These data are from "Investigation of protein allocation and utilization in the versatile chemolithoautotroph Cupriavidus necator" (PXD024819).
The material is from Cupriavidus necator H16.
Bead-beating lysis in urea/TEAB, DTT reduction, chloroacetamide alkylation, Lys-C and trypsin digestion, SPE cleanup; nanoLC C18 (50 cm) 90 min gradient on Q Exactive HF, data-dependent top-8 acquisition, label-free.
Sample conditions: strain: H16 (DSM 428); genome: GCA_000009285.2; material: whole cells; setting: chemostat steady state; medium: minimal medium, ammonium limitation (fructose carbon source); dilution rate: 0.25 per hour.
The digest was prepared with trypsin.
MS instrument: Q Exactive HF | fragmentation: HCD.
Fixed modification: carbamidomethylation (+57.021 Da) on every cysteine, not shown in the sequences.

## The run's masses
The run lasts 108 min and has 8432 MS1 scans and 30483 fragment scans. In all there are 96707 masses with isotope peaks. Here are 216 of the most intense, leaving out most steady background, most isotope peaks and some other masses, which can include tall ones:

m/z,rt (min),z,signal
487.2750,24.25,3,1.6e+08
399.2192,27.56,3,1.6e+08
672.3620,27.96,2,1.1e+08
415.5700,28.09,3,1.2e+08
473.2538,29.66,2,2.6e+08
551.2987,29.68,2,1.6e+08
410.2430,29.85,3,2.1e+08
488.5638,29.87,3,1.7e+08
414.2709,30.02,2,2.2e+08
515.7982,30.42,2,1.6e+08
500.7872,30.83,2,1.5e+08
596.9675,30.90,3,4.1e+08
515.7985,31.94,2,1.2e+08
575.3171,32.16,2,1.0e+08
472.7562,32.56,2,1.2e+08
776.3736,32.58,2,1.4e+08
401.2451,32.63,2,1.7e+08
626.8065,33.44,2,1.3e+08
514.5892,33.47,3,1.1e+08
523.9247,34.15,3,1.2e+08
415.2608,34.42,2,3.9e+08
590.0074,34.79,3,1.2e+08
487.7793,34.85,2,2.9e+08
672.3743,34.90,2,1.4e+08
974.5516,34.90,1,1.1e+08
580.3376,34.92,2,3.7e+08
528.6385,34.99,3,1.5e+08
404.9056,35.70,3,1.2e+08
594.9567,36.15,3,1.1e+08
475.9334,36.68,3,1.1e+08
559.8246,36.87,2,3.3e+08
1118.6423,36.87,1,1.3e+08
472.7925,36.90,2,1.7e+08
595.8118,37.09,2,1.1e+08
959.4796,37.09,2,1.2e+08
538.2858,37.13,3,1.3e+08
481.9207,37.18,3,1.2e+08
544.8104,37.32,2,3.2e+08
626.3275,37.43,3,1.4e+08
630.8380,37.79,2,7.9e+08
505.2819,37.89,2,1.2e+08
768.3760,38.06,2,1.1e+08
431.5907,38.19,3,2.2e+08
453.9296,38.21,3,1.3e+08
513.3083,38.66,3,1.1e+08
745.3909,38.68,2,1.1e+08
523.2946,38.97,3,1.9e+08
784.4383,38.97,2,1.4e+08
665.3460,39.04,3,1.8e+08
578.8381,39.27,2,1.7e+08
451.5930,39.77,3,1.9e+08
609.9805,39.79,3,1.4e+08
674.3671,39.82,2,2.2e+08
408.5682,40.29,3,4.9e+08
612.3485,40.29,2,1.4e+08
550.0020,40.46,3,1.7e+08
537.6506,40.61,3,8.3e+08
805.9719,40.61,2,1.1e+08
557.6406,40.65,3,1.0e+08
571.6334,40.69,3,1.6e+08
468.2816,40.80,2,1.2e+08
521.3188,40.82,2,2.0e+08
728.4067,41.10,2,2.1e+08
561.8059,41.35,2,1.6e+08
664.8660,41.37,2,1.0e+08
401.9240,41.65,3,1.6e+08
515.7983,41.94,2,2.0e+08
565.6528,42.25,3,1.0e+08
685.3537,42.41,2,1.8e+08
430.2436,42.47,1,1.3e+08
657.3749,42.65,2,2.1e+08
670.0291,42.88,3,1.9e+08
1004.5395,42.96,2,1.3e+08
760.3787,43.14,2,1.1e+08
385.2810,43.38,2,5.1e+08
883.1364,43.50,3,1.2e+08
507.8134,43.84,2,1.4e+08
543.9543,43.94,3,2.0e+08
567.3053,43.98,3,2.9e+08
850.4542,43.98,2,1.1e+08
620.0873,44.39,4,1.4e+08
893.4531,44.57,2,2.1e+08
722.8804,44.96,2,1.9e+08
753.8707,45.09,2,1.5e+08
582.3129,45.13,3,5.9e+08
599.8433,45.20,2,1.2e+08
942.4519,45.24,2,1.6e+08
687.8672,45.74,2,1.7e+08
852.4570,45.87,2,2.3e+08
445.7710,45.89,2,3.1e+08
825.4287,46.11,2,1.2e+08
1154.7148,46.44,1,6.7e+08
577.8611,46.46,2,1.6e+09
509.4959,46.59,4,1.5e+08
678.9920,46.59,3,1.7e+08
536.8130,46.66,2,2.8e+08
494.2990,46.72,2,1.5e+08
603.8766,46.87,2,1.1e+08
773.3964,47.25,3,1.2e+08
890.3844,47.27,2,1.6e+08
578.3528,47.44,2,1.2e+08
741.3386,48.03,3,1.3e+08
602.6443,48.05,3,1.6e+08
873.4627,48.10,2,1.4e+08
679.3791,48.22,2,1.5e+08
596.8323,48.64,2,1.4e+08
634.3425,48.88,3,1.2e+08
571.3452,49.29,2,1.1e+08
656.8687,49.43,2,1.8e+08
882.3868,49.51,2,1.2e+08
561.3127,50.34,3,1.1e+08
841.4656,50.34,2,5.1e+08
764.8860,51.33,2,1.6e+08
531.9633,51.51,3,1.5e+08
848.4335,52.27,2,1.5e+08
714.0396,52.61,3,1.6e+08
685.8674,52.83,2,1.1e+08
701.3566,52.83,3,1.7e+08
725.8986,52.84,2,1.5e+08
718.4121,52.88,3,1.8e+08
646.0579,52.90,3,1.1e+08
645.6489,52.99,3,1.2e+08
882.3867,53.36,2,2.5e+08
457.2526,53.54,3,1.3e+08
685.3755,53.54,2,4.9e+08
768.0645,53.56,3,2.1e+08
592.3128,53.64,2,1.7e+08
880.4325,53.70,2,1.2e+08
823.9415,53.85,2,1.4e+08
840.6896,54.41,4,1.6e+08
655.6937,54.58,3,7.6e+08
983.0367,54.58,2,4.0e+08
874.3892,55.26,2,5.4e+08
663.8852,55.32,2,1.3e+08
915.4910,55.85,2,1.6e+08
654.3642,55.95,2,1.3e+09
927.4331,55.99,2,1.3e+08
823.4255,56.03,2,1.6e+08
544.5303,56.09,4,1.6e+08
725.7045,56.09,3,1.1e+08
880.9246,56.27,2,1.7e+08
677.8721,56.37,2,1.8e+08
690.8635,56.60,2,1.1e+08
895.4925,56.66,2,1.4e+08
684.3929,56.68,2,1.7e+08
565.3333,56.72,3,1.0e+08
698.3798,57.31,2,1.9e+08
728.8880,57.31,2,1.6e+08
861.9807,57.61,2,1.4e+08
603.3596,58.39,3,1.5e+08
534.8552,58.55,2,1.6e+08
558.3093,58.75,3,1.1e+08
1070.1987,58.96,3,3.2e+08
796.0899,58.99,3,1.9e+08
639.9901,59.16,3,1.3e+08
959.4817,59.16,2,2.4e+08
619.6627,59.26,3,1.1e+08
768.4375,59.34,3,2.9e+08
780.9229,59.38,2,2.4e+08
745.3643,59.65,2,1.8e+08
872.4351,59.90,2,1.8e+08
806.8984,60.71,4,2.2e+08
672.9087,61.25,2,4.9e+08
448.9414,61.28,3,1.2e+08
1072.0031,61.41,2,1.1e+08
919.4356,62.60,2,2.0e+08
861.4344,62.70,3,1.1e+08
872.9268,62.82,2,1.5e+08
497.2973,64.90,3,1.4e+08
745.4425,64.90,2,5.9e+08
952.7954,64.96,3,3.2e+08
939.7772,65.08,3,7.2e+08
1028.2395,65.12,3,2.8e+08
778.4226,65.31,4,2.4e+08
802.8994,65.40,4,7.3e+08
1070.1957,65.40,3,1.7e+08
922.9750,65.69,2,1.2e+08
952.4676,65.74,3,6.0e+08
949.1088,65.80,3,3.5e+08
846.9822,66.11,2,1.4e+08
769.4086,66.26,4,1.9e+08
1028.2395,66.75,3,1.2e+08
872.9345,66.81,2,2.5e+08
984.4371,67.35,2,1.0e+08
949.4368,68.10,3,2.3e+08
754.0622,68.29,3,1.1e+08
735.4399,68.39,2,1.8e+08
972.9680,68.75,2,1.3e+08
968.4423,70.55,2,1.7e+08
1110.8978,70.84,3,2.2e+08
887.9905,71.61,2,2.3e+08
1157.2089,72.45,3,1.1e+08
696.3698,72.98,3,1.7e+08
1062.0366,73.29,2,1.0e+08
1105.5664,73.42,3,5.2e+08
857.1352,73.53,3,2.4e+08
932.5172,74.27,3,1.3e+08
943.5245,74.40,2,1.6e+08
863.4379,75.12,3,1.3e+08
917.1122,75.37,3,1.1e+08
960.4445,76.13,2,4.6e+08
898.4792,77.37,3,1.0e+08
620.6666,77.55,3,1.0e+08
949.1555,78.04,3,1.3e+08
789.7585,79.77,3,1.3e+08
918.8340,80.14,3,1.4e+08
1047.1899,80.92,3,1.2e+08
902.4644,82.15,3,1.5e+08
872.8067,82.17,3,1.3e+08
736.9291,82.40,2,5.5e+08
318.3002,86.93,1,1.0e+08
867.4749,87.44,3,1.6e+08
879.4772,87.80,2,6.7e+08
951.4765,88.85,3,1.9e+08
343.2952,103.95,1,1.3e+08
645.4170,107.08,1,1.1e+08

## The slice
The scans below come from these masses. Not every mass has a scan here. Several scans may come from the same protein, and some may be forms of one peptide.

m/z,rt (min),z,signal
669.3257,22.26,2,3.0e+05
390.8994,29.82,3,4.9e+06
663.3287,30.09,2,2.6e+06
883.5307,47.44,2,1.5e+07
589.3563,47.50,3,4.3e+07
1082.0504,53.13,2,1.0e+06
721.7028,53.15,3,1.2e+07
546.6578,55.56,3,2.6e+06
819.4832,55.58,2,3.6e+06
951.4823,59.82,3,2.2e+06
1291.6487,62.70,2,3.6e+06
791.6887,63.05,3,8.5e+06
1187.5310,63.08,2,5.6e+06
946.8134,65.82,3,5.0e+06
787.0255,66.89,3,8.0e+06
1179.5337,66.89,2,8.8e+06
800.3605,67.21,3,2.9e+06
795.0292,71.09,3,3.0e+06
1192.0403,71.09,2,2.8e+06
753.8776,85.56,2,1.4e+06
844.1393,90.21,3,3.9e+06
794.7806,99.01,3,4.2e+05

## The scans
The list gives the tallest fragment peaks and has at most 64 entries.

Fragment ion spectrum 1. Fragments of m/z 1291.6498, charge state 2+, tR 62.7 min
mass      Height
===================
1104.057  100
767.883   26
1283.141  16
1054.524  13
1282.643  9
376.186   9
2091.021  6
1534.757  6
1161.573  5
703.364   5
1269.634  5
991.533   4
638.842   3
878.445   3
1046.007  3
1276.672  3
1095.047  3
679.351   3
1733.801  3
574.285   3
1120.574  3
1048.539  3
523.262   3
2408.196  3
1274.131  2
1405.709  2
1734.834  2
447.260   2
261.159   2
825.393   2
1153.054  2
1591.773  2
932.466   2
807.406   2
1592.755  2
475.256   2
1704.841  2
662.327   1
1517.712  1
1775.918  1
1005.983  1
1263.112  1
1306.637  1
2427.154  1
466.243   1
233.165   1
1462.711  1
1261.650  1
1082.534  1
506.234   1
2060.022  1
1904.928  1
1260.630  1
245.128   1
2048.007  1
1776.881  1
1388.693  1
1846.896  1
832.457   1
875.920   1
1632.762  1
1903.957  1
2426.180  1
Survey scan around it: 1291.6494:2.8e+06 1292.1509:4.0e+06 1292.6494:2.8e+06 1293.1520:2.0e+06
Best hit: FLDVPFLTDEEREIAQGVGGYAR
Match confidence: 70%
Runners-up: FLDVPFITDEEREIAQGVGGYAR [30%]
Fragment ions, taking the likeliest candidate:
m/z 233.165: a2
m/z 245.128: int(PF)
m/z 261.159: b2
m/z 376.186: b3
m/z 447.260: a4
m/z 466.243: y4
m/z 475.256: b4
m/z 506.234: y5-NH3
m/z 523.262: y5
m/z 574.285: int(PFLTD)
m/z 638.842: y12^2+
m/z 662.327: y7-NH3
m/z 679.351: y7
m/z 703.364: y13^2+
m/z 767.883: y14^2+
m/z 807.406: y8
m/z 825.393: y15^2+
m/z 832.457: b7
m/z 875.920: y16^2+
m/z 878.445: y9
m/z 932.466: y17^2+
m/z 991.533: y10
m/z 1005.983: y18^2+
m/z 1046.007: y19-NH3^2+
m/z 1048.539: b9
m/z 1054.524: y19^2+
m/z 1095.047: y20-H2O^2+
m/z 1104.057: y20^2+
m/z 1120.574: y11
m/z 1153.054: y21-NH3^2+
m/z 1161.573: y21^2+
m/z 1276.672: y12
m/z 1282.643: p-H2O^2+
m/z 1283.141: p-NH3^2+
m/z 1306.637: b11
m/z 1388.693: y13-NH3
m/z 1405.709: y13
m/z 1462.711: b12
m/z 1517.712: y14-NH3
m/z 1534.757: y14
m/z 1591.773: b13
m/z 1632.762: y15-NH3
m/z 1704.841: b14
m/z 1733.801: y16-NH3
m/z 1846.896: y17-NH3
m/z 1903.957: b16
m/z 2060.022: b18
m/z 2091.021: y19-NH3
m/z 2408.196: b22

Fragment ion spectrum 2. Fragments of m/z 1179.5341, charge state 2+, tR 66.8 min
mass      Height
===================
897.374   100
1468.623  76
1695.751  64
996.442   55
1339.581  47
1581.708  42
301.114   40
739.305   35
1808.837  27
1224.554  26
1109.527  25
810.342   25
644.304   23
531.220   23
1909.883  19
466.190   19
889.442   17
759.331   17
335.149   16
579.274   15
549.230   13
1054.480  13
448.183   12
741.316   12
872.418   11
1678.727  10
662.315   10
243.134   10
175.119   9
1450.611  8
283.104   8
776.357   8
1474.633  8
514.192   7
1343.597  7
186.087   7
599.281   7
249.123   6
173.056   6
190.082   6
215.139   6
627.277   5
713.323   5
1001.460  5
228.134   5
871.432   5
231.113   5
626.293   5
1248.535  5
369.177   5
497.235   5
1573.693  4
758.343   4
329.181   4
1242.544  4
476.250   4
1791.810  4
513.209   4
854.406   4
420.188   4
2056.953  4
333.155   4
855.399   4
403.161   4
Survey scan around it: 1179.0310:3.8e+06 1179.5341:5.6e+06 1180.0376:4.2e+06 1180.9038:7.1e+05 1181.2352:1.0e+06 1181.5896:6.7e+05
Best hit: DGQFTLNLEDDIVSACLMCR isolated at M+1
Match confidence: 99%
Runners-up: none found
Fragment ions:
m/z 173.056: b2
m/z 175.119: y1
m/z 186.087: int(GQ)
m/z 215.139: int(TL)
m/z 228.134: int(LN)
m/z 231.113: int(FT-H2O)
m/z 243.134: int(LE)
m/z 249.123: int(FT)
m/z 283.104: b3-H2O
m/z 301.114: b3
m/z 329.181: int(TLN)
m/z 333.155: int(GQF)
m/z 335.149: y2
m/z 420.188: a4
m/z 448.183: b4
m/z 466.190: y3
m/z 476.250: int(FTLN)
m/z 531.220: b5-H2O
m/z 549.230: b5
m/z 579.274: y4
m/z 644.304: b6-H2O
m/z 662.315: b6
m/z 739.305: y5
m/z 758.343: b7-H2O
m/z 759.331: b7-NH3
m/z 776.357: b7
m/z 810.342: y6
m/z 871.432: b8-H2O
m/z 872.418: b8-NH3
m/z 889.442: b8
m/z 897.374: y7
m/z 996.442: y8
m/z 1001.460: b9-NH3
m/z 1109.527: y9
m/z 1224.554: y10
m/z 1248.535: b11
m/z 1339.581: y11
m/z 1450.611: y12-H2O
m/z 1468.623: y12
m/z 1581.708: y13
m/z 1678.727: y14-NH3
m/z 1695.751: y14
m/z 1791.810: y15-NH3
m/z 1808.837: y15
m/z 1909.883: y16
m/z 2056.953: y17

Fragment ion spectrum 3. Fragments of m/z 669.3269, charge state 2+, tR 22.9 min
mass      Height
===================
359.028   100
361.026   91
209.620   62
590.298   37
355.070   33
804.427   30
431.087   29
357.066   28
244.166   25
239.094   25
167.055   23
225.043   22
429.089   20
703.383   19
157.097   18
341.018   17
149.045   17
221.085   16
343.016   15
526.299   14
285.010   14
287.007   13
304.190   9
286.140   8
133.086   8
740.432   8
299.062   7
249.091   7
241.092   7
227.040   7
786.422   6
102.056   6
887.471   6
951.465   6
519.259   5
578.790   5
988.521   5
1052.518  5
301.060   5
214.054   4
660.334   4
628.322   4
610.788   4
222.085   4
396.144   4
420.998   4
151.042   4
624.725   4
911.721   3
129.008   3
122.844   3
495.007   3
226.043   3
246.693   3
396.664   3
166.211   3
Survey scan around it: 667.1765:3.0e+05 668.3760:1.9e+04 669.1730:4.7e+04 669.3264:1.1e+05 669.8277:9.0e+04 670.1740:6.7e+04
Best hit: VGETM[+15.9949]TIAM[+15.9949]QPK
Match confidence: 99%
Runners-up: none found
Fragment ions:
m/z 102.056: immonium E
m/z 157.097: b2
m/z 244.166: y2
m/z 286.140: b3
m/z 519.259: y4
m/z 526.299: y5-CH4SO
m/z 590.298: y5
m/z 610.788: y11-H2O^2+
m/z 703.383: y6
m/z 740.432: y7-CH4SO
m/z 786.422: y7-H2O
m/z 804.427: y7
m/z 887.471: y8-CH4SO
m/z 951.465: y8
m/z 988.521: y9-CH4SO
m/z 1052.518: y9

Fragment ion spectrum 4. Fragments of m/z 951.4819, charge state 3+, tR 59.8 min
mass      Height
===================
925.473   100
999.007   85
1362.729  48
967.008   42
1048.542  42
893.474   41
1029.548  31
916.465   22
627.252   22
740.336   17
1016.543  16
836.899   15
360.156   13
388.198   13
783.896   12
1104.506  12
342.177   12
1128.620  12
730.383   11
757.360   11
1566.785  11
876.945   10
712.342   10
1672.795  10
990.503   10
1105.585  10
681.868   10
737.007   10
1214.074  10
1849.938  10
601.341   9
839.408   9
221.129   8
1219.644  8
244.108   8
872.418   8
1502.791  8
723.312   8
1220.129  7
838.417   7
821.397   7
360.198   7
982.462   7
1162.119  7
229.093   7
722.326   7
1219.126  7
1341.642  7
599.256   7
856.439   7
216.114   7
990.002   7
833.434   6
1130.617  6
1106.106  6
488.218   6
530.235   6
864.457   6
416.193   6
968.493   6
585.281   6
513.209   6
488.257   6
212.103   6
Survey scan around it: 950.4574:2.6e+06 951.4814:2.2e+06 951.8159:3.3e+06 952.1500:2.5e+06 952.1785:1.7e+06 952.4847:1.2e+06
Best hit: ATGWNNLVFPSVGM[+15.9949]PHVLWELQGQR
Match confidence: 99%
Runners-up: none found
Fragment ions:
m/z 212.103: b3-H2O
m/z 216.114: int(GW-CO)
m/z 229.093: int(NN)
m/z 244.108: int(GW)
m/z 342.177: int(NNL)
m/z 360.198: y3
m/z 388.198: a4
m/z 416.193: b4
m/z 488.218: int(PSVGM[+15.9949])
m/z 488.257: y4
m/z 513.209: b5-NH3
m/z 530.235: b5
m/z 601.341: y5
m/z 627.252: b6-NH3
m/z 681.868: y11^2+
m/z 730.383: y6
m/z 740.336: b7-NH3
m/z 757.360: b7
m/z 783.896: y13^2+
m/z 833.434: y14^2+
m/z 838.417: b8-H2O
m/z 839.408: b8-NH3
m/z 856.439: b8
m/z 876.945: y15^2+
m/z 893.474: y16-CH4SO^2+
m/z 916.465: y7
m/z 925.473: y16^2+
m/z 967.008: y17-CH4SO^2+
m/z 990.002: y17-H2O^2+
m/z 990.503: y17-NH3^2+
m/z 999.007: y17^2+
m/z 1016.543: y18-CH4SO^2+
m/z 1029.548: y8
m/z 1048.542: y18^2+
m/z 1128.620: y9
m/z 1219.126: y21^2+
m/z 1362.729: y11
m/z 1502.791: y13-CH4SO
m/z 1566.785: y13
m/z 1849.938: y16

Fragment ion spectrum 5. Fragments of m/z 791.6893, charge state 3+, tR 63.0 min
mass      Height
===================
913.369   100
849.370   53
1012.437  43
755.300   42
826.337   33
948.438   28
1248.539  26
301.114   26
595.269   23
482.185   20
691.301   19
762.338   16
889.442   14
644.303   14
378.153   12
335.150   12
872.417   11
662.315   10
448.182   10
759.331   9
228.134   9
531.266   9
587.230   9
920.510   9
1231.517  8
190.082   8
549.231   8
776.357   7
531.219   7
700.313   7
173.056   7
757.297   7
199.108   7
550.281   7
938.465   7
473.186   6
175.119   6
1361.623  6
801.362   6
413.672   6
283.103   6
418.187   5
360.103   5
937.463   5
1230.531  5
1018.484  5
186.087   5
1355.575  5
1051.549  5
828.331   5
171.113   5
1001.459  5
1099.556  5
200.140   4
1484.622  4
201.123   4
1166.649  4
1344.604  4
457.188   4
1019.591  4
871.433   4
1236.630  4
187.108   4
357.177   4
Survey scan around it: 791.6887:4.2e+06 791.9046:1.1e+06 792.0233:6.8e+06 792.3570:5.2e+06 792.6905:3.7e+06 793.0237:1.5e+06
Best hit: DGQFTLNLEDDIVSACLM[+15.9949]CR
Match confidence: 99%
Runners-up: none found
Fragment ions:
m/z 173.056: b2
m/z 175.119: y1
m/z 186.087: int(GQ)
m/z 187.108: int(VS)
m/z 200.140: int(LN-CO)
m/z 228.134: int(LN)
m/z 283.103: b3-H2O
m/z 301.114: b3
m/z 335.150: y2
m/z 357.177: int(NLE)
m/z 360.103: int(EDD)
m/z 378.153: y5^2+
m/z 413.672: y6^2+
m/z 418.187: y3-CH4SO
m/z 448.182: b4
m/z 457.188: y7^2+
m/z 473.186: int(LEDD)
m/z 482.185: y3
m/z 531.219: b5-H2O
m/z 549.231: b5
m/z 595.269: y4
m/z 644.303: b6-H2O
m/z 662.315: b6
m/z 691.301: y5-CH4SO
m/z 755.300: y5
m/z 759.331: b7-NH3
m/z 762.338: y6-CH4SO
m/z 776.357: b7
m/z 826.337: y6
m/z 849.370: y7-CH4SO
m/z 871.433: b8-H2O
m/z 872.417: b8-NH3
m/z 889.442: b8
m/z 913.369: y7
m/z 948.438: y8-CH4SO
m/z 1001.459: b9-NH3
m/z 1012.437: y8
m/z 1018.484: b9
m/z 1230.531: b11-H2O
m/z 1231.517: b11-NH3
m/z 1248.539: b11
m/z 1344.604: b12-NH3
m/z 1355.575: y11
m/z 1361.623: b12
m/z 1484.622: y12

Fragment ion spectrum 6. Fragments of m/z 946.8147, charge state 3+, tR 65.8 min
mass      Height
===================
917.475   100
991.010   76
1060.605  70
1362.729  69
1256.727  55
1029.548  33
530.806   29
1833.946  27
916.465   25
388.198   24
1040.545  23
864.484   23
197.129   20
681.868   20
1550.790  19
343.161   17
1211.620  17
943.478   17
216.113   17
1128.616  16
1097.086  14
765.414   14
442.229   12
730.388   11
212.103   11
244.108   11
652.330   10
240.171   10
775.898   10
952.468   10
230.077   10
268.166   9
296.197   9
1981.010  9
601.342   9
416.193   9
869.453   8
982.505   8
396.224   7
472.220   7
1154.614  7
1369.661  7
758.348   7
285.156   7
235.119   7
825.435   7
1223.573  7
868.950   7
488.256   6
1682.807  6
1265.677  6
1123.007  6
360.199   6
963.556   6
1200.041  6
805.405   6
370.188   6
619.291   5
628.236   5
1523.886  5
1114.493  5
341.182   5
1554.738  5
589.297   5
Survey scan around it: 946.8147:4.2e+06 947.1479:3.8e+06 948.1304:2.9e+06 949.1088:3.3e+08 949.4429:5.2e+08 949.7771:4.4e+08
Best hit: ATGWNN[+0.9840]LVFPSVGMPHVLWELQGQR isolated at M+1
Match confidence: 70%
Runners-up: ATGWN[+0.9840]NLVFPSVGMPHVLWELQGQR isolated at M+1 [20%]
Fragment ions, taking the likeliest candidate:
m/z 212.103: b3-H2O
m/z 216.113: int(GW-CO)
m/z 230.077: int(NN[+0.9840])
m/z 235.119: int(PH)
m/z 244.108: int(GW)
m/z 341.182: int(PSVG)
m/z 343.161: int(NN[+0.9840]L)
m/z 360.199: y3
m/z 388.198: a4
m/z 416.193: b4
m/z 442.229: int(NN[+0.9840]LV)
m/z 472.220: int(PSVGM)
m/z 488.256: y4
m/z 601.342: y5
m/z 628.236: b6-NH3
m/z 681.868: y11^2+
m/z 730.388: y6
m/z 758.348: b7
m/z 775.898: y13^2+
m/z 825.435: y14^2+
m/z 868.950: y15^2+
m/z 869.453: y15^2+ isotope
m/z 916.465: y7
m/z 917.475: y16^2+
m/z 982.505: y17-NH3^2+
m/z 991.010: y17^2+
m/z 1029.548: y8
m/z 1040.545: y18^2+
m/z 1097.086: y19^2+
m/z 1128.616: y9
m/z 1211.620: y21^2+
m/z 1265.677: y10
m/z 1362.729: y11
m/z 1550.790: y13
m/z 1554.738: b15-H2O
m/z 1833.946: y16
m/z 1981.010: y17

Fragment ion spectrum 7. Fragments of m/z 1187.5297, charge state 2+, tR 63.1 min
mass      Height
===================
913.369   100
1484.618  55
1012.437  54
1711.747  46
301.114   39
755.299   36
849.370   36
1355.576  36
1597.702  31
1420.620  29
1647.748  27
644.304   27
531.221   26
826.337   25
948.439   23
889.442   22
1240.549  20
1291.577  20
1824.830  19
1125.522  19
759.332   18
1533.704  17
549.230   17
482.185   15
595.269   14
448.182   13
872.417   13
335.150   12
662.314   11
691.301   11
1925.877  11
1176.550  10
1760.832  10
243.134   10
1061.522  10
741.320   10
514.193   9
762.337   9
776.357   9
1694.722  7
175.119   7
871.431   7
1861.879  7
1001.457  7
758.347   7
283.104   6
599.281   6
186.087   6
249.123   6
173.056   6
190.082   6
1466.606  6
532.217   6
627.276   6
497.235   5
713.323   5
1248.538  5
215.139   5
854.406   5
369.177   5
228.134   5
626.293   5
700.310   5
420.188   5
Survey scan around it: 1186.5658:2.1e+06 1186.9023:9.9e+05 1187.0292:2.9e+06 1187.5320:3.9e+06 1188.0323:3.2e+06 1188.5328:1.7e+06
Best hit: DGQFTLNLEDDIVSACLM[+15.9949]CR isolated at M+1
Match confidence: 99%
Runners-up: none found
Fragment ions:
m/z 173.056: b2
m/z 175.119: y1
m/z 186.087: int(GQ)
m/z 215.139: int(TL)
m/z 228.134: int(LN)
m/z 243.134: int(LE)
m/z 249.123: int(FT)
m/z 283.104: b3-H2O
m/z 301.114: b3
m/z 335.150: y2
m/z 420.188: a4
m/z 448.182: b4
m/z 482.185: y3
m/z 531.221: b5-H2O
m/z 549.230: b5
m/z 595.269: y4
m/z 644.304: b6-H2O
m/z 662.314: b6
m/z 691.301: y5-CH4SO
m/z 755.299: y5
m/z 758.347: b7-H2O
m/z 759.332: b7-NH3
m/z 762.337: y6-CH4SO
m/z 776.357: b7
m/z 826.337: y6
m/z 849.370: y7-CH4SO
m/z 871.431: b8-H2O
m/z 872.417: b8-NH3
m/z 889.442: b8
m/z 913.369: y7
m/z 948.439: y8-CH4SO
m/z 1001.457: b9-NH3
m/z 1012.437: y8
m/z 1061.522: y9-CH4SO
m/z 1125.522: y9
m/z 1176.550: y10-CH4SO
m/z 1240.549: y10
m/z 1248.538: b11
m/z 1291.577: y11-CH4SO
m/z 1355.576: y11
m/z 1420.620: y12-CH4SO
m/z 1466.606: y12-H2O
m/z 1484.618: y12
m/z 1533.704: y13-CH4SO
m/z 1597.702: y13
m/z 1647.748: y14-CH4SO
m/z 1694.722: y14-NH3
m/z 1711.747: y14
m/z 1760.832: y15-CH4SO
m/z 1824.830: y15
m/z 1861.879: y16-CH4SO
m/z 1925.877: y16

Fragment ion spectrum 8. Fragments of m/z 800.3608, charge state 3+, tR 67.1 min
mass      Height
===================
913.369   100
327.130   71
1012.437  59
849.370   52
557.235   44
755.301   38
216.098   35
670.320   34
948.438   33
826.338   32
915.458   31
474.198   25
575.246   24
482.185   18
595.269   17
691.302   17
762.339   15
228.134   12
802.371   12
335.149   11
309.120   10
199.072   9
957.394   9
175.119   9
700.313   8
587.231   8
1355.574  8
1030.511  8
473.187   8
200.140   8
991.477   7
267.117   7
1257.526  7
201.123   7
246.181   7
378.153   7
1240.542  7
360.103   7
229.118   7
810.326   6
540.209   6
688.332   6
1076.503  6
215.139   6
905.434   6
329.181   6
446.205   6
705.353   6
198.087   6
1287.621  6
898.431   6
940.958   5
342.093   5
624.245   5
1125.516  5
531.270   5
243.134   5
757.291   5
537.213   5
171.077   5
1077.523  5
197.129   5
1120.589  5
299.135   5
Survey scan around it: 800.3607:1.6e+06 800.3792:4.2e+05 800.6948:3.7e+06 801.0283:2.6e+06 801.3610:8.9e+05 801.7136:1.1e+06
Relative to scan 5, this peptide measures about 26.01 Da heavier. Recurring here: scan 5's y3, y4, y5, y5^2+, y6, y7, y8 and y11. Moved by the same mass: that scan's b2 to 199.072, b3 to 327.130, b4 to 474.198, b5 to 575.246, b6 to 688.332.
Best hit: [+26.0157]-DGQFTLNLEDDIVSACLM[+15.9949]CR
Match confidence: 85%
Runners-up: none found
Fragment ions:
m/z 171.077: a2
m/z 175.119: y1
m/z 197.129: int(TL-H2O)
m/z 199.072: b2
m/z 200.140: int(LN-CO)
m/z 201.123: int(DI-CO)
m/z 215.139: int(TL)
m/z 228.134: int(LN)
m/z 229.118: int(DI)
m/z 243.134: int(LE)
m/z 299.135: a3
m/z 309.120: b3-H2O
m/z 327.130: b3
m/z 329.181: int(TLN)
m/z 335.149: y2
m/z 342.093: int(EDD-H2O)
m/z 360.103: int(EDD)
m/z 378.153: y5^2+
m/z 446.205: a4
m/z 473.187: int(LEDD)
m/z 474.198: b4
m/z 482.185: y3
m/z 531.270: y4-CH4SO
m/z 557.235: b5-H2O
m/z 575.246: b5
m/z 595.269: y4
m/z 670.320: b6-H2O
m/z 688.332: b6
m/z 691.302: y5-CH4SO
m/z 755.301: y5
m/z 762.339: y6-CH4SO
m/z 802.371: b7
m/z 826.338: y6
m/z 849.370: y7-CH4SO
m/z 898.431: b8-NH3
m/z 913.369: y7
m/z 915.458: b8
m/z 948.438: y8-CH4SO
m/z 1012.437: y8
m/z 1125.516: y9
m/z 1240.542: y10
m/z 1257.526: b11-NH3
m/z 1355.574: y11

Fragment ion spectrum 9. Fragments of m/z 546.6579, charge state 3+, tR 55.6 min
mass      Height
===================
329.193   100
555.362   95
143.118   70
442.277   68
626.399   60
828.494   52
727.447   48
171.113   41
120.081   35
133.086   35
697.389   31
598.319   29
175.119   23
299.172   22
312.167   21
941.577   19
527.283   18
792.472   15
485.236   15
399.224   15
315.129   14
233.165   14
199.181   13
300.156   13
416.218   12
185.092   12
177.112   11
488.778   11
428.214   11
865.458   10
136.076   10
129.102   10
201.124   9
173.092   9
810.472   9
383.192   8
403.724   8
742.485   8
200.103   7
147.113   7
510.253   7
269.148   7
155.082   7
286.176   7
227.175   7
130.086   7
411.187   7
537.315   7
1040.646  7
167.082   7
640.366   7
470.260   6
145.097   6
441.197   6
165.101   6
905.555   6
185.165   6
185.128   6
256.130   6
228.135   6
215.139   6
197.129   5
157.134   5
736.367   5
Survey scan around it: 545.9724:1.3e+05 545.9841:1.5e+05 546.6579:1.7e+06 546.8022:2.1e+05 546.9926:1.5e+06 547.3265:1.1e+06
Best hit: AVQADIVITTALIPGR
Match confidence: 99%
Runners-up: none found
Fragment ions:
m/z 143.118: a2
m/z 145.097: int(TA-CO)
m/z 155.082: int(PG)
m/z 157.134: int(AL-CO)
m/z 165.101: y3^2+
m/z 171.113: b2
m/z 173.092: int(TA)
m/z 175.119: y1
m/z 185.128: int(AL)
m/z 197.129: int(IT-H2O)
m/z 199.181: int(LI-CO)
m/z 200.103: int(QA)
m/z 215.139: int(IT)
m/z 227.175: int(LI)
m/z 228.135: int(VQ)
m/z 286.176: int(TAL)
m/z 299.172: b3
m/z 300.156: int(ADI)
m/z 312.167: y3-NH3
m/z 315.129: int(QAD)
m/z 329.193: y3
m/z 399.224: int(ADIV)
m/z 428.214: int(QADI)
m/z 442.277: y4
m/z 485.236: b5
m/z 555.362: y5
m/z 598.319: b6
m/z 626.399: y6
m/z 697.389: b7
m/z 727.447: y7
m/z 810.472: b8
m/z 828.494: y8
m/z 941.577: y9
m/z 1040.646: y10

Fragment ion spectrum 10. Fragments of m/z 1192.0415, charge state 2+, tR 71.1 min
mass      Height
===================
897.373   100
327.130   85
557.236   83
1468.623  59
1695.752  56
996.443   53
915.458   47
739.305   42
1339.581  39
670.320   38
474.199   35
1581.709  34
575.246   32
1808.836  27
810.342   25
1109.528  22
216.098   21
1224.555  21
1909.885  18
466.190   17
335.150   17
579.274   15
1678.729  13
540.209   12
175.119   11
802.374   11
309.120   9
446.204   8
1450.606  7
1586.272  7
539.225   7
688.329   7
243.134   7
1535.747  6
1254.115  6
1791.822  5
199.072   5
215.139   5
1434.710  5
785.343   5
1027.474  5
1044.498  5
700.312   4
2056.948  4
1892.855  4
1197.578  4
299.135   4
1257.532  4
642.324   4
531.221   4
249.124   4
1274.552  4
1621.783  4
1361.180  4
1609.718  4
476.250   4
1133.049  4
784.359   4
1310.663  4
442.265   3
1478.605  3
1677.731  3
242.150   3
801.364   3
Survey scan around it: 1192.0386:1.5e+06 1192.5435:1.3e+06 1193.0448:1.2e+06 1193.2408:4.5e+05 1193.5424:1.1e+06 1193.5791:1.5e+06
Against scan 8, the neutral mass is about 15.99 Da lighter. The peaks in common include scan 8's b3, b4, b5, b6, b7, b8, y1 and y2. Moved by the same mass: that scan's y3 to 466.190, y4 to 579.274, y5 to 739.305, y6 to 810.342, y7 to 897.373.
Best hit: [+26.0157]-DGQFTLNLEDDIVSACLMCR
Match confidence: 70%
Runners-up: none found
Fragment ions:
m/z 175.119: y1
m/z 199.072: b2
m/z 215.139: int(TL)
m/z 243.134: int(LE)
m/z 249.124: int(FT)
m/z 299.135: a3
m/z 309.120: b3-H2O
m/z 327.130: b3
m/z 335.150: y2
m/z 442.265: int(TLNL)
m/z 446.204: a4
m/z 466.190: y3
m/z 474.199: b4
m/z 476.250: int(FTLN)
m/z 557.236: b5-H2O
m/z 575.246: b5
m/z 579.274: y4
m/z 670.320: b6-H2O
m/z 688.329: b6
m/z 739.305: y5
m/z 784.359: b7-H2O
m/z 785.343: b7-NH3
m/z 802.374: b7
m/z 810.342: y6
m/z 897.373: y7
m/z 915.458: b8
m/z 996.443: y8
m/z 1027.474: b9-NH3
m/z 1044.498: b9
m/z 1109.528: y9
m/z 1224.555: y10
m/z 1257.532: b11-NH3
m/z 1274.552: b11
m/z 1339.581: y11
m/z 1450.606: y12-H2O
m/z 1468.623: y12
m/z 1581.709: y13
m/z 1677.731: y14-H2O
m/z 1678.729: y14-NH3
m/z 1695.752: y14
m/z 1791.822: y15-NH3
m/z 1808.836: y15
m/z 1892.855: y16-NH3
m/z 1909.885: y16
m/z 2056.948: y17

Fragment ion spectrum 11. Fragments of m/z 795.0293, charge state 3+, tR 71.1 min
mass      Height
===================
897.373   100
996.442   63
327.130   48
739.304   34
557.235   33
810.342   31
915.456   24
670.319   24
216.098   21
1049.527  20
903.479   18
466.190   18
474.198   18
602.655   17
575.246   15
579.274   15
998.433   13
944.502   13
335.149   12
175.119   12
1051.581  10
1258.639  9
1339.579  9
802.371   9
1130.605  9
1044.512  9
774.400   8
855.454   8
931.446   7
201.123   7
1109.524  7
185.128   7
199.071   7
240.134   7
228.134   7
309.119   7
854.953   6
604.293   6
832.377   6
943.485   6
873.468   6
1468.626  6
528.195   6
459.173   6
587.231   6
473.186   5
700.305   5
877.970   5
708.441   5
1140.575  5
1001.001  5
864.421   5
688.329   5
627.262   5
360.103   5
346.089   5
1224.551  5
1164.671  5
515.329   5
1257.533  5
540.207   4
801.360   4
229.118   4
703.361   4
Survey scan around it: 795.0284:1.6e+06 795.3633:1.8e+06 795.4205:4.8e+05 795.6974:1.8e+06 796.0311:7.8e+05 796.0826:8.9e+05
Compared with scan 8, this peptide measures about 15.99 Da lighter. Shared peaks include that scan's b3, b4, b5, b6, b7, b8, y1 and y2. Moved by the same mass: scan 8's y3 to 466.190, y4 to 579.274, y5 to 739.304, y6 to 810.342, y7 to 897.373.
Best hit: [+26.0157]-DGQFTLNLEDDIVSACLMCR
Match confidence: 85%
Runners-up: none found
Fragment ions:
m/z 175.119: y1
m/z 199.071: b2
m/z 201.123: int(DI-CO)
m/z 228.134: int(LN)
m/z 229.118: int(DI)
m/z 309.119: b3-H2O
m/z 327.130: b3
m/z 335.149: y2
m/z 360.103: int(EDD)
m/z 466.190: y3
m/z 473.186: int(LEDD)
m/z 474.198: b4
m/z 557.235: b5-H2O
m/z 575.246: b5
m/z 579.274: y4
m/z 670.319: b6-H2O
m/z 688.329: b6
m/z 739.304: y5
m/z 802.371: b7
m/z 810.342: y6
m/z 897.373: y7
m/z 915.456: b8
m/z 996.442: y8
m/z 1109.524: y9
m/z 1224.551: y10
m/z 1257.533: b11-NH3
m/z 1339.579: y11
m/z 1468.626: y12

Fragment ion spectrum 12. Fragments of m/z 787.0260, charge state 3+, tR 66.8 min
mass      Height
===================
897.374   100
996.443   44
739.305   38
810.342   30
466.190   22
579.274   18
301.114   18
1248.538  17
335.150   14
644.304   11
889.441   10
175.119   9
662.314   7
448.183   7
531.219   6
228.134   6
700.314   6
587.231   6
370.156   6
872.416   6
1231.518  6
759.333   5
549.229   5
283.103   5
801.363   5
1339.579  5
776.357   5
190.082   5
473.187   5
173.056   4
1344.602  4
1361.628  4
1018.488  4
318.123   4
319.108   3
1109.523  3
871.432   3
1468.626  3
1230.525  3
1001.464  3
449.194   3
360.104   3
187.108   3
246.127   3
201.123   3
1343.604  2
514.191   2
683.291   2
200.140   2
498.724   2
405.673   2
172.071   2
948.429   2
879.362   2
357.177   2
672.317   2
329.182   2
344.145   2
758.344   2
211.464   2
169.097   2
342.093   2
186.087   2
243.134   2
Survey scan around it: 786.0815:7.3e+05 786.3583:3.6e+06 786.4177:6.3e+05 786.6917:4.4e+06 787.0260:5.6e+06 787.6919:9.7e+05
Best hit: DGQFTLNLEDDIVSACLMCR isolated at M+2
Match confidence: 99%
Runners-up: none found
Fragment ions:
m/z 169.097: int(VS-H2O)
m/z 173.056: b2
m/z 175.119: y1
m/z 186.087: int(GQ)
m/z 187.108: int(VS)
m/z 200.140: int(LN-CO)
m/z 228.134: int(LN)
m/z 243.134: int(LE)
m/z 283.103: b3-H2O
m/z 301.114: b3
m/z 318.123: y2-NH3
m/z 319.108: int(SAC)
m/z 329.182: int(TLN)
m/z 335.150: y2
m/z 342.093: int(EDD-H2O)
m/z 344.145: int(DDI)
m/z 357.177: int(NLE)
m/z 360.104: int(EDD)
m/z 370.156: y5^2+
m/z 405.673: y6^2+
m/z 448.183: b4
m/z 449.194: y7^2+
m/z 466.190: y3
m/z 473.187: int(LEDD)
m/z 498.724: y8^2+
m/z 531.219: b5-H2O
m/z 549.229: b5
m/z 579.274: y4
m/z 644.304: b6-H2O
m/z 662.314: b6
m/z 739.305: y5
m/z 758.344: b7-H2O
m/z 759.333: b7-NH3
m/z 776.357: b7
m/z 810.342: y6
m/z 871.432: b8-H2O
m/z 872.416: b8-NH3
m/z 879.362: y7-H2O
m/z 889.441: b8
m/z 897.374: y7
m/z 996.443: y8
m/z 1001.464: b9-NH3
m/z 1018.488: b9
m/z 1109.523: y9
m/z 1230.525: b11-H2O
m/z 1231.518: b11-NH3
m/z 1248.538: b11
m/z 1339.579: y11
m/z 1343.604: b12-H2O
m/z 1344.602: b12-NH3
m/z 1361.628: b12
m/z 1468.626: y12

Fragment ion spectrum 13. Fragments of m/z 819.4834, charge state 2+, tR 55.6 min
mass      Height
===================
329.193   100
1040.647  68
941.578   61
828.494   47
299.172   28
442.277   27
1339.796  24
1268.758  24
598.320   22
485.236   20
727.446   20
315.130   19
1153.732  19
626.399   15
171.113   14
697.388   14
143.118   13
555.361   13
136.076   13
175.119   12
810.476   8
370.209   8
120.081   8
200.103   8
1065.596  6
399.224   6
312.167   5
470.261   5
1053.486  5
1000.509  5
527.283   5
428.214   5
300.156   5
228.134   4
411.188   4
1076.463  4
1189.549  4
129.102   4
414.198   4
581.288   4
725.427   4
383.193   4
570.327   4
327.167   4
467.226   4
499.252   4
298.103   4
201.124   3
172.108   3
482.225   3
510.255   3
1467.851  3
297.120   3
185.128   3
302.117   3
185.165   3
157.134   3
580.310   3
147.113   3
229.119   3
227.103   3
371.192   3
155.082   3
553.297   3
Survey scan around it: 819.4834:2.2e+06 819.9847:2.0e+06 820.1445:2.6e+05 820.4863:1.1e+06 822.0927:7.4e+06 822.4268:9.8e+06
Same neutral mass as scan 9, at another charge and at about the same time. The peaks in common include that scan's y3, y4, y5, y6, y7, y8, y9 and y10.
Best hit: AVQADIVITTALIPGR
Match confidence: 99%
Runners-up: none found
Fragment ions:
m/z 143.118: a2
m/z 155.082: int(PG)
m/z 157.134: int(AL-CO)
m/z 171.113: b2
m/z 172.108: int(QA-CO)
m/z 175.119: y1
m/z 185.128: int(AL)
m/z 200.103: int(QA)
m/z 201.124: int(DI-CO)
m/z 228.134: int(VQ)
m/z 229.119: int(DI)
m/z 299.172: b3
m/z 300.156: int(ADI)
m/z 312.167: y3-NH3
m/z 315.130: int(QAD)
m/z 329.193: y3
m/z 370.209: b4
m/z 399.224: int(ADIV)
m/z 414.198: int(VQAD)
m/z 428.214: int(QADI)
m/z 442.277: y4
m/z 467.226: b5-H2O
m/z 485.236: b5
m/z 555.361: y5
m/z 570.327: a6
m/z 580.310: b6-H2O
m/z 581.288: b6-NH3
m/z 598.320: b6
m/z 626.399: y6
m/z 697.388: b7
m/z 725.427: y14-H2O^2+
m/z 727.446: y7
m/z 810.476: b8
m/z 828.494: y8
m/z 941.578: y9
m/z 1040.647: y10
m/z 1065.596: b11-H2O
m/z 1153.732: y11
m/z 1268.758: y12
m/z 1339.796: y13
m/z 1467.851: y14

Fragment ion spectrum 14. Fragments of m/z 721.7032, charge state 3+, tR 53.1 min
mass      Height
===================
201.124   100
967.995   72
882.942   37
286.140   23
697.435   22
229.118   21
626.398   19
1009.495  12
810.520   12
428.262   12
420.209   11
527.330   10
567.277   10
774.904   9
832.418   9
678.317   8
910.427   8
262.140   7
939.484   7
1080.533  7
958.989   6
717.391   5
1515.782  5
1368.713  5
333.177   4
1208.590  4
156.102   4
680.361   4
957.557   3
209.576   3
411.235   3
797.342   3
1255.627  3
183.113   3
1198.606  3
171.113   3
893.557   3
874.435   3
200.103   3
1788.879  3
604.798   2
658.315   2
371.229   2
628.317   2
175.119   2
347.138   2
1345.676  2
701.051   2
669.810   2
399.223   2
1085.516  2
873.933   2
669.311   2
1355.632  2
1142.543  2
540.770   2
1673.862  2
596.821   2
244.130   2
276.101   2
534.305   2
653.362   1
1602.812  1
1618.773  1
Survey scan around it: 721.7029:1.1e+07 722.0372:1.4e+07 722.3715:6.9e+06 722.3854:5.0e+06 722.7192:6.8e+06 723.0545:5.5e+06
Best hit: DIGLTDDQIRENLLFSADK
Match confidence: 99%
Runners-up: none found
Fragment ions:
m/z 171.113: int(IG)
m/z 201.124: a2
m/z 229.118: b2
m/z 244.130: y2-H2O
m/z 262.140: y2
m/z 286.140: b3
m/z 333.177: y3
m/z 371.229: a4
m/z 399.223: b4
m/z 420.209: y4
m/z 567.277: y5
m/z 596.821: y10^2+
m/z 653.362: y11^2+
m/z 680.361: y6
m/z 717.391: y12^2+
m/z 774.904: y13^2+
m/z 832.418: y14^2+
m/z 873.933: y15-H2O^2+
m/z 874.435: y15-NH3^2+
m/z 882.942: y15^2+
m/z 939.484: y16^2+
m/z 958.989: y17-H2O^2+
m/z 967.995: y17^2+
Likely co-fragmented peptide: SDSAALHDLVAQM[+15.9949]LAVVPGVR/3 at m/z 722.38, with y1 175.119, y4 428.262, y5 527.330, y6 626.398, y7 697.435, b8 797.342, y8 810.520, b9 910.427, y9 957.557, b10 1009.495, b11 1080.533, b12 1208.590, b13 1355.632

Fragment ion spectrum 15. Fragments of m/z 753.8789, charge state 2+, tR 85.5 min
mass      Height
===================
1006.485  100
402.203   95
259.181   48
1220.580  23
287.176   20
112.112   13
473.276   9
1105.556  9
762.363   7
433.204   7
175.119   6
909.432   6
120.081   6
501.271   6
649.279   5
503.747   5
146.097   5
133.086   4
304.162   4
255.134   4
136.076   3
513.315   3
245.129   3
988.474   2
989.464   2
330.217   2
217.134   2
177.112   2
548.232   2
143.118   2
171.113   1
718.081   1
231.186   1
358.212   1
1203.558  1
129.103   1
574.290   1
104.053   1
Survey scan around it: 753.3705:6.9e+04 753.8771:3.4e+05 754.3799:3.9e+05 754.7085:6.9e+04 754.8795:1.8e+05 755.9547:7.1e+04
Best hit: [+26.0157]-FLDVPFLTDEER
Match confidence: 60%
Runners-up: [+26.0157]-FLDVPFITDEER [25%]
Fragment ions, taking the likeliest candidate:
m/z 120.081: immonium F
m/z 146.097: a1
m/z 175.119: y1
m/z 217.134: int(PF-CO)
m/z 245.129: int(PF)
m/z 259.181: a2
m/z 287.176: b2
m/z 304.162: y2
m/z 358.212: int(PFL)
m/z 402.203: b3
m/z 433.204: y3
m/z 473.276: a4
m/z 501.271: b4
m/z 503.747: y8^2+
m/z 548.232: y4
m/z 574.290: int(PFLTD)
m/z 649.279: y5
m/z 762.363: y6
m/z 909.432: y7
m/z 988.474: y8-H2O
m/z 989.464: y8-NH3
m/z 1006.485: y8
m/z 1105.556: y9
m/z 1203.558: y10-NH3
m/z 1220.580: y10

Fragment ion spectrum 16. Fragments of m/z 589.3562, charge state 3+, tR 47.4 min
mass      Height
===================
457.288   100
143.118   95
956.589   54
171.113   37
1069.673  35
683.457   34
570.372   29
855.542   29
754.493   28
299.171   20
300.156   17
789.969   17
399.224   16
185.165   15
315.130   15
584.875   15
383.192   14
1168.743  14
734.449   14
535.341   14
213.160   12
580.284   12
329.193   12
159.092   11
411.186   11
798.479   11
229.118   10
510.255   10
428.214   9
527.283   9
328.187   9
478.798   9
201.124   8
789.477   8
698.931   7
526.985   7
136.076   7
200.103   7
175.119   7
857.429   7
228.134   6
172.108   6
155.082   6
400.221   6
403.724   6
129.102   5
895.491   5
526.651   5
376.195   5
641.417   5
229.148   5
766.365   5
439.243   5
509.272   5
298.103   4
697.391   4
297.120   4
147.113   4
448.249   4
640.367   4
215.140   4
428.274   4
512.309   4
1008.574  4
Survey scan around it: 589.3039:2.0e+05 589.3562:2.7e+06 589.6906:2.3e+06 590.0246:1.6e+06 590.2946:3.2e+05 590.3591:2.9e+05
Relative to scan 13, this peptide measures about 128.09 Da heavier. The peaks in common include scan 13's b2, b3 and b7. Shifted by that mass: scan 13's y3 to 457.288 (y4 here), y4 to 570.372 (y5 here), y5 to 683.457 (y6 here), y6 to 754.493 (y7 here), y7 to 855.542 (y8 here).
Best hit: AVQADIVITTALIPGRK
Match confidence: 99%
Runners-up: none found
Fragment ions:
m/z 129.102: y1-H2O
m/z 143.118: a2
m/z 147.113: y1
m/z 155.082: int(PG)
m/z 171.113: b2
m/z 172.108: y3-NH3^2+
m/z 185.165: int(IV-CO)
m/z 200.103: int(QA)
m/z 201.124: int(DI-CO)
m/z 213.160: int(IV)
m/z 215.140: int(IT)
m/z 228.134: int(VQ)
m/z 229.118: int(DI)
m/z 229.148: y4^2+
m/z 299.171: b3
m/z 300.156: int(ADI)
m/z 315.130: int(QAD)
m/z 328.187: int(DIV)
m/z 399.224: int(ADIV)
m/z 428.214: int(QADI)
m/z 428.274: y8^2+
m/z 457.288: y4
m/z 478.798: y9^2+
m/z 535.341: y10^2+
m/z 570.372: y5
m/z 584.875: y11^2+
m/z 641.417: y12^2+
m/z 683.457: y6
m/z 697.391: b7
m/z 698.931: y13^2+
m/z 734.449: y14^2+
m/z 754.493: y7
m/z 789.477: y15-H2O^2+
m/z 789.969: y15-NH3^2+
m/z 798.479: y15^2+
m/z 855.542: y8
m/z 956.589: y9
m/z 1069.673: y10
m/z 1168.743: y11

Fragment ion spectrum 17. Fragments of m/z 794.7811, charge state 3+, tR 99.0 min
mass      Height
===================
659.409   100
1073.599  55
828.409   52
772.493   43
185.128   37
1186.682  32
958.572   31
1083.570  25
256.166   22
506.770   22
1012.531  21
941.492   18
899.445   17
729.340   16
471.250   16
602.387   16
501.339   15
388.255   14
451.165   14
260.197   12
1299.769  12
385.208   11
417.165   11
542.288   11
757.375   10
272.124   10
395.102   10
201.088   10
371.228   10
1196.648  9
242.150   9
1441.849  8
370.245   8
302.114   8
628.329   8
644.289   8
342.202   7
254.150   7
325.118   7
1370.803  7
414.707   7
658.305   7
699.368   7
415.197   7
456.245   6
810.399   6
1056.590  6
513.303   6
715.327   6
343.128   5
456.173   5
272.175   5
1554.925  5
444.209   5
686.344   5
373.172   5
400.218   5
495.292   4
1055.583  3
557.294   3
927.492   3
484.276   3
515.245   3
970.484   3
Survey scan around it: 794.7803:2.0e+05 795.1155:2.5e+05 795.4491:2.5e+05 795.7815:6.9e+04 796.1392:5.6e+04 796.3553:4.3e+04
Best hit: ALAEASDAVIAALLDWIGTLQLK
Match confidence: 99%
Runners-up: none found
Fragment ions:
m/z 185.128: b2
m/z 201.088: int(AE)
m/z 242.150: int(LQ)
m/z 256.166: b3
m/z 260.197: y2
m/z 272.124: int(AEA)
m/z 302.114: int(DW)
m/z 342.202: int(LLD)
m/z 370.245: y3-H2O
m/z 371.228: y3-NH3
m/z 373.172: int(SDAV)
m/z 385.208: b4
m/z 388.255: y3
m/z 400.218: int(GTLQ)
m/z 415.197: int(LDW)
m/z 456.245: b5
m/z 501.339: y4
m/z 602.387: y5
m/z 658.305: b7
m/z 659.409: y6
m/z 729.340: b8
m/z 772.493: y7
m/z 810.399: b9-H2O
m/z 828.409: b9
m/z 941.492: b10
m/z 958.572: y8
m/z 1012.531: b11
m/z 1055.583: y9-H2O
m/z 1073.599: y9
m/z 1083.570: b12
m/z 1186.682: y10
m/z 1196.648: b13
m/z 1299.769: y11
m/z 1370.803: y12
m/z 1441.849: y13
m/z 1554.925: y14

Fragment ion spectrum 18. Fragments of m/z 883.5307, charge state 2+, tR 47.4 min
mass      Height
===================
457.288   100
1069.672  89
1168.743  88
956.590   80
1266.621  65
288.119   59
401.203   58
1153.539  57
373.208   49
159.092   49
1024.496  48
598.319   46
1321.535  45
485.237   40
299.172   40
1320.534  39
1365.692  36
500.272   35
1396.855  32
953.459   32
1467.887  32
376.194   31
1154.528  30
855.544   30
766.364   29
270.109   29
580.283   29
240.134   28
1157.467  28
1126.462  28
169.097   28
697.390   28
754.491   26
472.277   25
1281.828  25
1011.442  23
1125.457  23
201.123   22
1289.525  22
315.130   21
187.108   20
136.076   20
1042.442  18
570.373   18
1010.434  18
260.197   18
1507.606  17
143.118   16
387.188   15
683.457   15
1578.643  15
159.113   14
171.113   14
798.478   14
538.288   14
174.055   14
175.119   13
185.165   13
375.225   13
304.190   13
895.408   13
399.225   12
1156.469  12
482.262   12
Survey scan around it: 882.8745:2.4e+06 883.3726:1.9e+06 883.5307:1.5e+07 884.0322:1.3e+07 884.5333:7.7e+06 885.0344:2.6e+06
Same neutral mass as scan 16, in a different charge state and at about the same time. Shared peaks include scan 16's y5, y6, y7, y8, y9, y10, y11 and y15^2+.
Best hit: AVQADIVITTALIPGRK
Match confidence: 99%
Runners-up: none found
Fragment ions:
m/z 143.118: a2
m/z 171.113: b2
m/z 299.172: b3
m/z 315.130: int(QAD)
m/z 399.225: int(ADIV)
m/z 457.288: y4
m/z 485.237: b5
m/z 570.373: y5
m/z 598.319: b6
m/z 683.457: y6
m/z 697.390: b7
m/z 754.491: y7
m/z 798.478: y15^2+
m/z 855.544: y8
m/z 956.590: y9
m/z 1069.672: y10
m/z 1168.743: y11
m/z 1281.828: y12
m/z 1396.855: y13
m/z 1467.887: y14

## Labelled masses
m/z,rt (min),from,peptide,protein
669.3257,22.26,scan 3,VGETM[+15.9949]TIAM[+15.9949]QPK,qcrC
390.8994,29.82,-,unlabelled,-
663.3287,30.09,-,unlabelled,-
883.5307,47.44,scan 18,AVQADIVITTALIPGRK,pntAa3
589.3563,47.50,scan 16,AVQADIVITTALIPGRK,pntAa3
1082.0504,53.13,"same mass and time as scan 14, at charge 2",DIGLTDDQIRENLLFSADK,qcrC
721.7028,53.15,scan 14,DIGLTDDQIRENLLFSADK,qcrC
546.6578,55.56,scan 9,AVQADIVITTALIPGR,pntAa3
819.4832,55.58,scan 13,AVQADIVITTALIPGR,pntAa3
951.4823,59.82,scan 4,ATGWNNLVFPSVGM[+15.9949]PHVLWELQGQR,qcrC
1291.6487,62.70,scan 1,FLDVPFLTDEEREIAQGVGGYAR (I or L uncertain),pntAa3
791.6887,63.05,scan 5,DGQFTLNLEDDIVSACLM[+15.9949]CR,pntAa3
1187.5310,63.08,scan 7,DGQFTLNLEDDIVSACLM[+15.9949]CR isolated at M+1,pntAa3
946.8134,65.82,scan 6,ATGWNN[+0.9840]LVFPSVGMPHVLWELQGQR isolated at M+1 (uncertain),qcrC
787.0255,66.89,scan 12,DGQFTLNLEDDIVSACLMCR isolated at M+2,pntAa3
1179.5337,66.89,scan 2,DGQFTLNLEDDIVSACLMCR isolated at M+1,pntAa3
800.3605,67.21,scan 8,[+26.0157]-DGQFTLNLEDDIVSACLM[+15.9949]CR,pntAa3
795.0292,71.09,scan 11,[+26.0157]-DGQFTLNLEDDIVSACLMCR,pntAa3
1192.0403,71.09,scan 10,[+26.0157]-DGQFTLNLEDDIVSACLMCR (uncertain),"pntAa3, if the peptide is right"
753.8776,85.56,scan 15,[+26.0157]-FLDVPFLTDEER (I or L uncertain),pntAa3
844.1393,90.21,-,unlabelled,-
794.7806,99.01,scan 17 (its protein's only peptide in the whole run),ALAEASDAVIAALLDWIGTLQLK,ABC transporter (Q0KFD8) (rests on one peptide)

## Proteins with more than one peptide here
- Scans 1, 2, 5, 7, 8, 9, 11, 12, 13, 15, 16 and 18: 5 peptides of NAD(P) transhydrogenase subunit alpha part 1 (pntAa3, Q0K718). These scans cover residues 210-232, 250-266 and 345-364 of its 373 residues. Scan 10 may belong here too.
- Scans 3, 4, 6 and 14: 3 peptides of Cytochrome c1 (qcrC, Q0K6A7). These scans cover residues 69-99 and 138-162 of its 247 residues.